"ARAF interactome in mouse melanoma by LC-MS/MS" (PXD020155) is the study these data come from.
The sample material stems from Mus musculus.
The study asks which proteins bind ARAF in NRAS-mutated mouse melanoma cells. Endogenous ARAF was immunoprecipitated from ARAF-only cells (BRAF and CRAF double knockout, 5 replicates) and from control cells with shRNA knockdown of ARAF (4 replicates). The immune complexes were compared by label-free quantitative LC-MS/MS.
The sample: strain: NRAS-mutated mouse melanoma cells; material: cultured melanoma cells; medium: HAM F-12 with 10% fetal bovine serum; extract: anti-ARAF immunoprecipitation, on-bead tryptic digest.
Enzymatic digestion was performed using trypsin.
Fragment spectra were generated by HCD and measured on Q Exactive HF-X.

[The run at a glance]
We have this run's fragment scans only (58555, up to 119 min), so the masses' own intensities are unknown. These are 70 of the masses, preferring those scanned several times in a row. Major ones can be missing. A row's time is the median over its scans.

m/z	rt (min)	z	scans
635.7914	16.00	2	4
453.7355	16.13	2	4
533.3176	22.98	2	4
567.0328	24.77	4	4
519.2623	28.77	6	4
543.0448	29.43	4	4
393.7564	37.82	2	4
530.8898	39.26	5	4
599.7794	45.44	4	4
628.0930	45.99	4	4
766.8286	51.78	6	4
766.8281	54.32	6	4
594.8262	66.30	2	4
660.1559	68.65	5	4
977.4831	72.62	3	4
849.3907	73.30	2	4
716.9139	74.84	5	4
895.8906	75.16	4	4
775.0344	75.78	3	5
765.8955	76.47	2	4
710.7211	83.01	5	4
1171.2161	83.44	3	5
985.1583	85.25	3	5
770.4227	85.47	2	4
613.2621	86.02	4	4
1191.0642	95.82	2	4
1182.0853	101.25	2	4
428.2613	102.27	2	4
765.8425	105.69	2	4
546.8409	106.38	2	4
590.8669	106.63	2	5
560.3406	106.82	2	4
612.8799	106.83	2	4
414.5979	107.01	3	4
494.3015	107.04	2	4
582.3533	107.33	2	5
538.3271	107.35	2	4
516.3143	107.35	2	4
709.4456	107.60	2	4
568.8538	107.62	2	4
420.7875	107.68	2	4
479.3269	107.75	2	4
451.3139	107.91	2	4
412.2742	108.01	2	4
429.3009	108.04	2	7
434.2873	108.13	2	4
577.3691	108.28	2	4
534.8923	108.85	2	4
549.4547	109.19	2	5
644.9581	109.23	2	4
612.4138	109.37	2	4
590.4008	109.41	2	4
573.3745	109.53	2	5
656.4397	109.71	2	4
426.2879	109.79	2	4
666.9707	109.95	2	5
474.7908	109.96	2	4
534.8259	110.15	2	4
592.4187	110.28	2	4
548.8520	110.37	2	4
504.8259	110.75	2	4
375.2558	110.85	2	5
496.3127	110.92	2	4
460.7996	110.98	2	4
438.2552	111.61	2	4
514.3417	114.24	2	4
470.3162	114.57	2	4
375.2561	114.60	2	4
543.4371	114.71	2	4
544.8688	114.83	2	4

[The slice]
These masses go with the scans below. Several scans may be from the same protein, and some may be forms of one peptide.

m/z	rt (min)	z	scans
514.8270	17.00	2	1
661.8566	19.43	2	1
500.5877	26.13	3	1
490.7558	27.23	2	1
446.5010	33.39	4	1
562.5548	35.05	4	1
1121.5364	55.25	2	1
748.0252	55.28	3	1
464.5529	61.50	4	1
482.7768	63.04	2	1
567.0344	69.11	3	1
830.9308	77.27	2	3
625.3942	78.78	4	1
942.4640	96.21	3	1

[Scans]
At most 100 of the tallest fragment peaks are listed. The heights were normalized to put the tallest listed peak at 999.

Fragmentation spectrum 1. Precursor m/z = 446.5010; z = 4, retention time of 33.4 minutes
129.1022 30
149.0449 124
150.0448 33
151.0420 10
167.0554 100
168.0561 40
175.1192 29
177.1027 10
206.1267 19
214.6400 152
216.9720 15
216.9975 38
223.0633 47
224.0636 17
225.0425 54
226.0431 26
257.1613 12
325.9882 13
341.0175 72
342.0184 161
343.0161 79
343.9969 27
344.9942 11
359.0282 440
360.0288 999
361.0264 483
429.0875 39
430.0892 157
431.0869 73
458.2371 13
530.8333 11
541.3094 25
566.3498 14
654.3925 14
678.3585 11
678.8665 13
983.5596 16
Ranked matches: unassigned

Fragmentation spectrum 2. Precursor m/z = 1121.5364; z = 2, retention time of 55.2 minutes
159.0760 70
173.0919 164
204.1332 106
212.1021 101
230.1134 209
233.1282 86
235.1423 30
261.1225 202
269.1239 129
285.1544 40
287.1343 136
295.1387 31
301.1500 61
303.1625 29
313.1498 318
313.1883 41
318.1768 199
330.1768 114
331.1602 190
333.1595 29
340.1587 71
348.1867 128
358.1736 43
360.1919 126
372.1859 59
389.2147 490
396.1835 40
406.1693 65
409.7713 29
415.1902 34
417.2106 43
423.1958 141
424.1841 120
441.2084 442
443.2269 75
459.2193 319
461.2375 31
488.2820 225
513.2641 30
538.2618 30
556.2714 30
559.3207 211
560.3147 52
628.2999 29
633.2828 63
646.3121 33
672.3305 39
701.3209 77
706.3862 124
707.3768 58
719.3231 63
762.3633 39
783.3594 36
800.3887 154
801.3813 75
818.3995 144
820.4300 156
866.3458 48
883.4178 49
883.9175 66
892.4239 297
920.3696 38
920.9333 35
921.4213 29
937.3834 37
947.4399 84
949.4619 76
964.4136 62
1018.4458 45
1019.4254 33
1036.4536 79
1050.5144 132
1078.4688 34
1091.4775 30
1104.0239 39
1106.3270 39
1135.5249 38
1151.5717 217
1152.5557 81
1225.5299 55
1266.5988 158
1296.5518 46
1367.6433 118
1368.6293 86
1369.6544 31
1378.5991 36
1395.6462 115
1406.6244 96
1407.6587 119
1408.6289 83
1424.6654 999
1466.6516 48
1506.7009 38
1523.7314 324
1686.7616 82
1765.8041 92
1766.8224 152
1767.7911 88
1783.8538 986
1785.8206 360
Ranked matches: {"TAGTQPYVGTDTTENFAVANGK": "secure, 99%"}
From: Ubiquitin carboxyl-terminal hydrolase 10 (Usp10, P52479)
Annotation: 159.0760 -> int(GT); 173.0919 -> b2; 204.1332 -> y2; 212.1021 -> b3-18; 230.1134 -> b3; 233.1282 -> int(PY-28); 261.1225 -> int(PY); 269.1239 -> int(GTQ-18); 285.1544 -> int(VAN); 287.1343 -> int(GTQ); 301.1500 -> y3-17; 313.1498 -> b4-18; 318.1768 -> y3; 331.1602 -> b4; 358.1736 -> int(AGTQ); 360.1919 -> int(PYV); 372.1859 -> y4-17; 389.2147 -> y4; 417.2106 -> int(PYVG); 441.2084 -> b5-18; 459.2193 -> b5; 488.2820 -> y5; 538.2618 -> b6-18; 556.2714 -> b6; 559.3207 -> y6; 633.2828 -> int(PYVGTD); 701.3209 -> b7-18; 706.3862 -> y7; 762.3633 -> y15^2+; 800.3887 -> b8-18; 801.3813 -> b8-17; 818.3995 -> b8; 820.4300 -> y8; 883.4178 -> y17-18^2+; 883.9175 -> y17-17^2+; 892.4239 -> y17^2+; 947.4399 -> y18-18^2+; 949.4619 -> y9; 1050.5144 -> y10; 1151.5717 -> y11; 1266.5988 -> y12; 1367.6433 -> y13; 1424.6654 -> y14; 1506.7009 -> y15-17; 1523.7314 -> y15; 1766.8224 -> y17-17; 1783.8538 -> y17

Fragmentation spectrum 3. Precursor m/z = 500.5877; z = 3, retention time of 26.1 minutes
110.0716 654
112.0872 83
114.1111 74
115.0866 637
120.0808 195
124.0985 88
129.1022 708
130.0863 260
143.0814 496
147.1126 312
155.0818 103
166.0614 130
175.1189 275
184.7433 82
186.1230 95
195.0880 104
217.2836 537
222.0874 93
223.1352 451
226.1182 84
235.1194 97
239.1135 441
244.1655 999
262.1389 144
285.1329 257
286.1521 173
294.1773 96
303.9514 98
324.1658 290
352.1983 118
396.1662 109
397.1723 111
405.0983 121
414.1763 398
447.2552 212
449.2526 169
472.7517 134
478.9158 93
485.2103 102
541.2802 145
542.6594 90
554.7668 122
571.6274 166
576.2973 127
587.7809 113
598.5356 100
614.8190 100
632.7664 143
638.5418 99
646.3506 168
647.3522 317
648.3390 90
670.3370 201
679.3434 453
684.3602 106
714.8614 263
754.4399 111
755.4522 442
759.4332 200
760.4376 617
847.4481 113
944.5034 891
Ranked matches: {"AAEFHPGLTEGKDK": "secure, 99%"}
From: Microtubule-associated protein (Map4, E9PZ43)
Annotation: 110.0716 -> Imm-H; 115.0866 -> a2; 120.0808 -> Imm-F; 129.1022 -> y1-18; 130.0863 -> y1-17; 143.0814 -> b2; 147.1126 -> y1; 262.1389 -> y2; 396.1662 -> int(EFH-18); 414.1763 -> int(EFH); 447.2552 -> y4; 472.7517 -> y9^2+; 485.2103 -> int(AEFH); 541.2802 -> y10^2+; 576.2973 -> y5; 614.8190 -> y11^2+; 670.3370 -> y12-18^2+; 679.3434 -> y12^2+; 714.8614 -> y13^2+; 847.4481 -> y8; 944.5034 -> y9

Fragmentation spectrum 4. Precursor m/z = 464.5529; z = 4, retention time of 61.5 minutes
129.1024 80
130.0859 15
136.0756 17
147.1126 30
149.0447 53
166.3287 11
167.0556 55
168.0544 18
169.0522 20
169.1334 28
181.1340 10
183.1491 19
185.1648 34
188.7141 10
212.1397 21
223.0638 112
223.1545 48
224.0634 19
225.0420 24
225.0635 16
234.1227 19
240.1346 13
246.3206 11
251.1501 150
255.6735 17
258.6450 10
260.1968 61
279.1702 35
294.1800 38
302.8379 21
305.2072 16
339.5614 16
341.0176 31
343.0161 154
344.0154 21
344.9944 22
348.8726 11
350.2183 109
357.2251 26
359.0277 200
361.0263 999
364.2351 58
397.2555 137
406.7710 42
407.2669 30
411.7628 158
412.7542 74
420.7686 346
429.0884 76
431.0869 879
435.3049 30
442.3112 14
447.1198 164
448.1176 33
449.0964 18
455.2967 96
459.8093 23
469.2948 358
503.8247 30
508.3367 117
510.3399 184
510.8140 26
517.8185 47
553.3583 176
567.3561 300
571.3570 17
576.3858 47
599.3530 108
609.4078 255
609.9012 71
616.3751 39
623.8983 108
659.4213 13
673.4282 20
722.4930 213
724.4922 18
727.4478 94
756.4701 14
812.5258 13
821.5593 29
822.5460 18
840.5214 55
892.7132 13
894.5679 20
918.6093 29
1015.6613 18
Ranked matches: {"RVTLEKLPPVLVLHLK": "secure, 99%"}
From: Ubiquitin carboxyl-terminal hydrolase 10 (Usp10, P52479)
Annotation: 129.1024 -> y1-18; 130.0859 -> y1-17; 147.1126 -> y1; 255.6735 -> y4^2+; 260.1968 -> y2; 294.1800 -> int(PPV); 305.2072 -> y5^2+; 350.2183 -> int(VLH); 357.2251 -> b3; 364.2351 -> int(LHL); 397.2555 -> y3; 407.2669 -> int(LPPV); 411.7628 -> b7-18^2+; 420.7686 -> b7^2+; 459.8093 -> y8^2+; 469.2948 -> b8^2+; 508.3367 -> y9^2+; 510.3399 -> y4; 517.8185 -> b9^2+; 567.3561 -> b10^2+; 571.3570 -> a5; 599.3530 -> b5; 609.4078 -> y5; 623.8983 -> b11^2+; 659.4213 -> int(PVLVLH); 673.4282 -> b12^2+; 722.4930 -> y6; 727.4478 -> b6; 821.5593 -> y7; 918.6093 -> y8; 1015.6613 -> y9

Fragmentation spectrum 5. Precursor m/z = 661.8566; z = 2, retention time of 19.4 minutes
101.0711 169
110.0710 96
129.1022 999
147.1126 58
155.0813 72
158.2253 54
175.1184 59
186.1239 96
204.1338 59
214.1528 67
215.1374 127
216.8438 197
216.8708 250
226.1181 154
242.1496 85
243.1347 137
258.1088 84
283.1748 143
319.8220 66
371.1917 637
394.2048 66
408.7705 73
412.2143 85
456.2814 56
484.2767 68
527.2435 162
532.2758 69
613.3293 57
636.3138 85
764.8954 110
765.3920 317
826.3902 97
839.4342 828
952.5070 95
Ranked matches: {"LEQIPEGSHKGK": "probable, 90%"}
From: Microtubule-associated protein (Map4, E9PZ43)
Annotation: 101.0711 -> Imm-Q; 110.0710 -> Imm-H; 129.1022 -> y1-18; 147.1126 -> y1; 186.1239 -> y2-18; 204.1338 -> y2; 215.1374 -> a2; 243.1347 -> b2; 371.1917 -> b3; 456.2814 -> a4; 484.2767 -> b4; 532.2758 -> y10-17^2+; 839.4342 -> y8

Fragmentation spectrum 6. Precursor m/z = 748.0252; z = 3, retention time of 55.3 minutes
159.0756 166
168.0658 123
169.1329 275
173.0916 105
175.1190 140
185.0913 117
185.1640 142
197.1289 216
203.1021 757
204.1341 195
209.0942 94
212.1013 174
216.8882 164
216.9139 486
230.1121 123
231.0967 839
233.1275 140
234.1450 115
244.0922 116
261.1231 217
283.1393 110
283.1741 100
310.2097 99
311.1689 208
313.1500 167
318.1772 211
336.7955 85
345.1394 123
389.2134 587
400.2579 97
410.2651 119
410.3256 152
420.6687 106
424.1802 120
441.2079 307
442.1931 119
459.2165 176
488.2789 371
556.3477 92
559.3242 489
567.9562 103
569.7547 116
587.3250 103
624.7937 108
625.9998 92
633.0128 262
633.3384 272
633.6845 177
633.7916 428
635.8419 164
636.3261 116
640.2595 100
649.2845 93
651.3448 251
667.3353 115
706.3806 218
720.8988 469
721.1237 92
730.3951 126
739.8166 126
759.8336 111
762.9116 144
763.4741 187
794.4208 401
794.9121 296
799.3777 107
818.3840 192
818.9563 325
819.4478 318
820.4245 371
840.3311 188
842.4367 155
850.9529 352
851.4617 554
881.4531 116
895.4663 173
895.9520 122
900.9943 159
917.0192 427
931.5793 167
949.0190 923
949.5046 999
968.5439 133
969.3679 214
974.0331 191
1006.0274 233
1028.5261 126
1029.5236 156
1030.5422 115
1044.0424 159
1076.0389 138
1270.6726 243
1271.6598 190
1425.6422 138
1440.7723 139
The same neutral mass as scan 2, in a different charge state and at about the same time. The peaks in common include scan 2's b8, y2, y3, y4, y5, y6, y7 and y8.
Ranked matches: {"TAGTQPYVGTDTTENFAVANGK": "secure, 99%"}
From: Ubiquitin carboxyl-terminal hydrolase 10 (Usp10, P52479)
Annotation: 173.0916 -> b2; 204.1341 -> y2; 212.1013 -> b3-18; 230.1121 -> b3; 313.1500 -> b4-18; 318.1772 -> y3; 389.2134 -> y4; 441.2079 -> b5-18; 442.1931 -> b5-17; 459.2165 -> b5; 488.2789 -> y5; 559.3242 -> y6; 624.7937 -> y12-18^2+; 633.7916 -> y12^2+; 706.3806 -> y7; 818.3840 -> b8; 820.4245 -> y8

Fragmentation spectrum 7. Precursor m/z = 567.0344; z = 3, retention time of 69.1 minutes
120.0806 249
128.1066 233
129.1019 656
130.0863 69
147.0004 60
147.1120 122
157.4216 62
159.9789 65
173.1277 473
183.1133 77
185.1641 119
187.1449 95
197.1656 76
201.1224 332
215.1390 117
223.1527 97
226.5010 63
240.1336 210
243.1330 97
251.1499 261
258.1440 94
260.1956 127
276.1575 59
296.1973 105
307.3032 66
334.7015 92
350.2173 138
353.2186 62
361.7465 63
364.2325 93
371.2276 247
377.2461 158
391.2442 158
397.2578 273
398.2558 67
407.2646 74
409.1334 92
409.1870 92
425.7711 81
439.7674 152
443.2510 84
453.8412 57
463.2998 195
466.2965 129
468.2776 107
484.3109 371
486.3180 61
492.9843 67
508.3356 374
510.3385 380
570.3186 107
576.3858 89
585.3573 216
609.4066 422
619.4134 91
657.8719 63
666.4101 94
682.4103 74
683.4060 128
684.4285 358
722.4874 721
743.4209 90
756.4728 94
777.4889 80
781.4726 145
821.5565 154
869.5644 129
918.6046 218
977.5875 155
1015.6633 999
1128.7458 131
Against scan 4, the neutral mass is about 156.10 Da lighter. The peaks in common include that scan's y3, y4, y5, y6, y7, y8, y9 and y9^2+. Moved by the same mass, divided by the ion's charge: scan 4's b3 to 201.1224 (b2 here), b5 to 443.2510 (b4 here), b8^2+ to 391.2442 (b7^2+ here), b9^2+ to 439.7674 (b8^2+ here).
Ranked matches: {"VTLEKLPPVLVLHLK": "secure, 99%"}
From: Ubiquitin carboxyl-terminal hydrolase 10 (Usp10, P52479)
Annotation: 129.1019 -> y1-18; 130.0863 -> y1-17; 147.1120 -> y1; 173.1277 -> a2; 183.1133 -> b2-18; 187.1449 -> int(TL-28); 201.1224 -> b2; 215.1390 -> int(TL); 223.1527 -> int(LH-28); 240.1336 -> int(EK-18); 243.1330 -> int(LE); 251.1499 -> int(LH); 258.1440 -> int(EK); 260.1956 -> y2; 296.1973 -> b3-18; 350.2173 -> int(VLH); 353.2186 -> int(LEK-18); 361.7465 -> y6^2+; 364.2325 -> int(LHL); 371.2276 -> int(LEK); 391.2442 -> b7^2+; 397.2578 -> y3; 407.2646 -> int(LPPV); 439.7674 -> b8^2+; 443.2510 -> b4; 463.2998 -> int(LVLH); 468.2776 -> int(EKLP); 484.3109 -> int(LEKL); 508.3356 -> y9^2+; 510.3385 -> y4; 609.4066 -> y5; 619.4134 -> int(PPVLVL); 666.4101 -> b6-18; 684.4285 -> b6; 722.4874 -> y6; 781.4726 -> b7; 821.5565 -> y7; 918.6046 -> y8; 977.5875 -> b9; 1015.6633 -> y9; 1128.7458 -> y10

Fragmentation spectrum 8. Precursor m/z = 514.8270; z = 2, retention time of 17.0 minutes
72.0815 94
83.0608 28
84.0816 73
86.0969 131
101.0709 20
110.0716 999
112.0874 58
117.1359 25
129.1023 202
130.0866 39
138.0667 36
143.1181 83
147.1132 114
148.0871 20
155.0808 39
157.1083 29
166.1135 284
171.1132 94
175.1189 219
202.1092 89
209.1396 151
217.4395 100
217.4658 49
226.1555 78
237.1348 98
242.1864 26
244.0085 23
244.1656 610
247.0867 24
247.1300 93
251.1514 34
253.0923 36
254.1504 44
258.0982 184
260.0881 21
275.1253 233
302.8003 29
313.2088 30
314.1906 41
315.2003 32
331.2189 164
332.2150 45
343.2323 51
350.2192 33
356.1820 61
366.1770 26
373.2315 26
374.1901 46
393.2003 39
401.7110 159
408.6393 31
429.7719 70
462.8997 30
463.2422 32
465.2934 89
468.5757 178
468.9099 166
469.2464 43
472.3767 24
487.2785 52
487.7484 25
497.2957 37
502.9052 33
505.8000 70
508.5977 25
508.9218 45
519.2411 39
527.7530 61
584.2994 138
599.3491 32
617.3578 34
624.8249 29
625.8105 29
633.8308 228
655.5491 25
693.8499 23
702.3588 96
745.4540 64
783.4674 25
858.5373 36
Ranked matches: {"VAIKDKQVK": "probable, 90%"}
From: Mortality factor 4-like protein 1 (Morf4l1, P60762)
Annotation: 72.0815 -> Imm-V; 84.0816 -> Imm-K-17; 86.0969 -> Imm-L/I; 101.0709 -> Imm-Q; 129.1023 -> y1-18; 130.0866 -> y1-17; 143.1181 -> a2; 147.1132 -> y1; 171.1132 -> b2; 373.2315 -> y6^2+; 429.7719 -> y7^2+; 465.2934 -> y8^2+; 599.3491 -> y5-18; 617.3578 -> y5; 745.4540 -> y6; 783.4674 -> b7; 858.5373 -> y7

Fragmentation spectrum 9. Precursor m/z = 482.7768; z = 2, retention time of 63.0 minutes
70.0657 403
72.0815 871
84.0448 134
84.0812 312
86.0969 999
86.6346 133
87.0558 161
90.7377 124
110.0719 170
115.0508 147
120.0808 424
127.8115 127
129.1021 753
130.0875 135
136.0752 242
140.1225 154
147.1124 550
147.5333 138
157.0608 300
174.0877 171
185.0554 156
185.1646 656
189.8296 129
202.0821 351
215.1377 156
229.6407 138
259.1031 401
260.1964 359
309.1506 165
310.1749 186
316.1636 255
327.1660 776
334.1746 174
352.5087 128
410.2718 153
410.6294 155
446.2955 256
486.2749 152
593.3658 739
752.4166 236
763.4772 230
Ranked matches: {"SNGLFSVLK": "secure, 99%"}
From: HECT domain E3 ubiquitin protein ligase 4 (Hectd4, A0A0J9YUS1)
Annotation: 72.0815 -> Imm-V; 84.0812 -> Imm-K-17; 86.0969 -> Imm-L/I; 87.0558 -> Imm-N; 120.0808 -> Imm-F; 129.1021 -> y1-18; 130.0875 -> y1-17; 147.1124 -> y1; 174.0877 -> a2; 185.0554 -> b2-17; 202.0821 -> b2; 215.1377 -> y4-17^2+; 259.1031 -> b3; 260.1964 -> y2; 316.1636 -> int(FSV-18); 334.1746 -> int(FSV); 446.2955 -> y4; 593.3658 -> y5; 763.4772 -> y7

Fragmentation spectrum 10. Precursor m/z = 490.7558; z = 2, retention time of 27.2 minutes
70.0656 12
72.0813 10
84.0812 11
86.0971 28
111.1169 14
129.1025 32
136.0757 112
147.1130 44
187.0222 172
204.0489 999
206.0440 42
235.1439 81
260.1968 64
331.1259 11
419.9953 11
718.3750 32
Ranked matches: {"YVDTNLQK": "probable, 90%"}
From: Mortality factor 4-like protein 1 (Morf4l1, P60762)
Annotation: 72.0813 -> Imm-V; 84.0812 -> Imm-K-17; 86.0971 -> Imm-L/I; 129.1025 -> y1-18; 136.0757 -> Imm-Y; 147.1130 -> y1; 235.1439 -> a2; 718.3750 -> y6

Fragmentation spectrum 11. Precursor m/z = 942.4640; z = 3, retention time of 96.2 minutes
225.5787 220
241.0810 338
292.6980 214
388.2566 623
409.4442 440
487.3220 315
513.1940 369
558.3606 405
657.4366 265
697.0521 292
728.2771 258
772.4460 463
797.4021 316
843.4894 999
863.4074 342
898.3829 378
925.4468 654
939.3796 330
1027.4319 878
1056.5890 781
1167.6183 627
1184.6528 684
Ranked matches: {"(ac)-SEPGGGEDGSAGLEVSAVQNVADVAVLQK": "probable, 90%"}
From: Cytoplasmic dynein 1 heavy chain 1 (Dync1h1, Q9JHU4)
Annotation: 241.0810 -> b2-18; 388.2566 -> y3; 487.3220 -> y4; 513.1940 -> int(PGGGED); 558.3606 -> y5; 657.4366 -> y6; 772.4460 -> y7; 843.4894 -> y8; 1056.5890 -> y10; 1167.6183 -> y11-17; 1184.6528 -> y11

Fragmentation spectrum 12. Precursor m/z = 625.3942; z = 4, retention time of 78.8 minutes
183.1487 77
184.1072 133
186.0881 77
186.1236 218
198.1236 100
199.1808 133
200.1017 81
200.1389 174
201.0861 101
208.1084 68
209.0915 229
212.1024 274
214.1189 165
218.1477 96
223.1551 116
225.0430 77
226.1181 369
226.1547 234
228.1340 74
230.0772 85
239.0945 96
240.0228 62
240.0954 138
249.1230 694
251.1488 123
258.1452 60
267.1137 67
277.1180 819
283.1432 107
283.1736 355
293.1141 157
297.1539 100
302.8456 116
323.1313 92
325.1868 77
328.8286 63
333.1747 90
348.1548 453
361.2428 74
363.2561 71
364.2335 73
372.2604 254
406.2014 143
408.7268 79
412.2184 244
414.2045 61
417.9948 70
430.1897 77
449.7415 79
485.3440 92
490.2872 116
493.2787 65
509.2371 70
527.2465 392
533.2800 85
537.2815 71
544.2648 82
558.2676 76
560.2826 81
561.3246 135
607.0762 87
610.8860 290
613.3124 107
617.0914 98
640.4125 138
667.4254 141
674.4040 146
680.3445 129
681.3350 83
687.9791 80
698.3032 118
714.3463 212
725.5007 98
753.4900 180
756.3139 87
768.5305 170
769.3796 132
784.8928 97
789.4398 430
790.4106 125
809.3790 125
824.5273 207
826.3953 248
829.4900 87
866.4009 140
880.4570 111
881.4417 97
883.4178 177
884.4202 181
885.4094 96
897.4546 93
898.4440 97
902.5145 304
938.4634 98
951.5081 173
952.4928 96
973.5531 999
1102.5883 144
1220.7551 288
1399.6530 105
Ranked matches: {"LLGRVTIAQGGVLPNIQAVLLPKK": "probable, 90%"}
From: Histone H2A type 1-B (H2ac4, C0HKE1) (or a close relative)
Annotation: 199.1808 -> a2; 372.2604 -> y3; 485.3440 -> y4; 610.8860 -> y11^2+; 640.4125 -> b6; 667.4254 -> y12^2+; 725.5007 -> a7; 753.4900 -> b7; 768.5305 -> y7; 824.5273 -> b8; 829.4900 -> y16-17^2+; 1220.7551 -> y11

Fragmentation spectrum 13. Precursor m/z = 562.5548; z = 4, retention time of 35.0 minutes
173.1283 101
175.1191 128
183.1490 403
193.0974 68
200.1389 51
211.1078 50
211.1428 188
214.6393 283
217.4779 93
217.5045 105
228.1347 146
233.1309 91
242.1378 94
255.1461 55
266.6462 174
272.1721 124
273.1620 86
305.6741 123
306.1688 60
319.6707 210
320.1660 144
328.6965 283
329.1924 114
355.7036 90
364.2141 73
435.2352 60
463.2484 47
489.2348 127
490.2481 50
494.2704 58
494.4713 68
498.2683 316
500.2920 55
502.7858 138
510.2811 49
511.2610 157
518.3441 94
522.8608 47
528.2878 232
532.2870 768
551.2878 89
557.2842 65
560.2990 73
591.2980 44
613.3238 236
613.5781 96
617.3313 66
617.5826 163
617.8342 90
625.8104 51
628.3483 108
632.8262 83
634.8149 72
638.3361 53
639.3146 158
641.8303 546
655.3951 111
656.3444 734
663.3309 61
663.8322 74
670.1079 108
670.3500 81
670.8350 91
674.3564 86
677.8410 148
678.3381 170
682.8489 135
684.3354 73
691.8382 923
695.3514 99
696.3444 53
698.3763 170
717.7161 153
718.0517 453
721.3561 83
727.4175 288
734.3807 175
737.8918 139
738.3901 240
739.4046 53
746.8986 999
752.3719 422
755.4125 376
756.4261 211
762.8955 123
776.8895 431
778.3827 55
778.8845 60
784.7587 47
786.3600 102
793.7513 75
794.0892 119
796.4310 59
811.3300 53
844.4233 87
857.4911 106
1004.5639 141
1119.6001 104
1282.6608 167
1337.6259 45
Ranked matches: {"(ac)-SKRNQVSYVRPAEPAFLSR": "probable, 90%"}
From: Uncharacterized protein KIAA1143 homolog (Q8K039)
Annotation: 175.1191 -> y1; 319.6707 -> b5-18^2+; 320.1660 -> b5-17^2+; 494.2704 -> y9^2+; 498.2683 -> y13^3+; 500.2920 -> a4; 510.2811 -> b4-18; 511.2610 -> b4-17; 528.2878 -> b4; 628.3483 -> a5; 638.3361 -> b5-18; 639.3146 -> b5-17; 656.3444 -> b5; 727.4175 -> a6; 737.8918 -> y13-18^2+; 738.3901 -> b6-17; 746.8986 -> y13^2+; 755.4125 -> b6; 796.4310 -> y14^2+

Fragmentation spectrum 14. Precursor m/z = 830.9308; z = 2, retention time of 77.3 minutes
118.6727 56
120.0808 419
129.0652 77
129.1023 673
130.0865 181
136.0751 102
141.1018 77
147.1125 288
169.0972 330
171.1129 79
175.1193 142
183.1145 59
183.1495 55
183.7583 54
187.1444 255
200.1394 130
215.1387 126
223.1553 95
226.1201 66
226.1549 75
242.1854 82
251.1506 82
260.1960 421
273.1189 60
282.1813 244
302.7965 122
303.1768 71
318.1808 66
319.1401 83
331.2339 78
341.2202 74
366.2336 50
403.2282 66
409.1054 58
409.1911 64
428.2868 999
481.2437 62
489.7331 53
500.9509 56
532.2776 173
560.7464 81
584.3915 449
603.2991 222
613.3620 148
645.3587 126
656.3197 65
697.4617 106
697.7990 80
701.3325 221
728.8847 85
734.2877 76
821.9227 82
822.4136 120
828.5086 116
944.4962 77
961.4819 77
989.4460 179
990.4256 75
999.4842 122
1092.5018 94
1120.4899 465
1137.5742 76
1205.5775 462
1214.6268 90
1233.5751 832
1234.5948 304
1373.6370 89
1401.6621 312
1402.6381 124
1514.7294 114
Ranked matches: no confident match

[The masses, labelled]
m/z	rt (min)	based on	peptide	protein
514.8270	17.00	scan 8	VAIKDKQVK	Morf4l1
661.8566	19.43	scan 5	LEQIPEGSHKGK	Map4
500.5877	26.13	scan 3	AAEFHPGLTEGKDK	Map4
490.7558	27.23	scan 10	YVDTNLQK	Morf4l1
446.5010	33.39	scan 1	not assigned	-
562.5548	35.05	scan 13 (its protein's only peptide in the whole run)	(ac)-SKRNQVSYVRPAEPAFLSR	Uncharacterized protein KIAA1143 homolog (Q8K039) (rests on one peptide)
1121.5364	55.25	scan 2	TAGTQPYVGTDTTENFAVANGK	Usp10
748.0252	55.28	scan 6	TAGTQPYVGTDTTENFAVANGK	Usp10
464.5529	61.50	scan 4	RVTLEKLPPVLVLHLK	Usp10
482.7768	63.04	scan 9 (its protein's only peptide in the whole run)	SNGLFSVLK	Hectd4 (rests on one peptide)
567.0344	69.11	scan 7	VTLEKLPPVLVLHLK	Usp10
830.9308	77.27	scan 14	not assigned	-
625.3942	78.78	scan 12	LLGRVTIAQGGVLPNIQAVLLPKK	H2ac4 (or a close relative)
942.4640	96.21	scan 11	(ac)-SEPGGGEDGSAGLEVSAVQNVADVAVLQK	Dync1h1

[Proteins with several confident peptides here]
- Scans 2, 4, 6 and 7: 3 peptides of Ubiquitin carboxyl-terminal hydrolase 10 (Usp10, P52479). These scans cover residues 260-281 and 666-681 of its 792 residues.
- Scans 3 and 5: 2 peptides of Microtubule-associated protein (Map4, E9PZ43). These scans cover residues 130-143 and 421-432 of its 933 residues.
- Scans 8 and 10: 2 peptides of Mortality factor 4-like protein 1 (Morf4l1, P60762). These scans cover residues 33-41 and 104-111 of its 362 residues.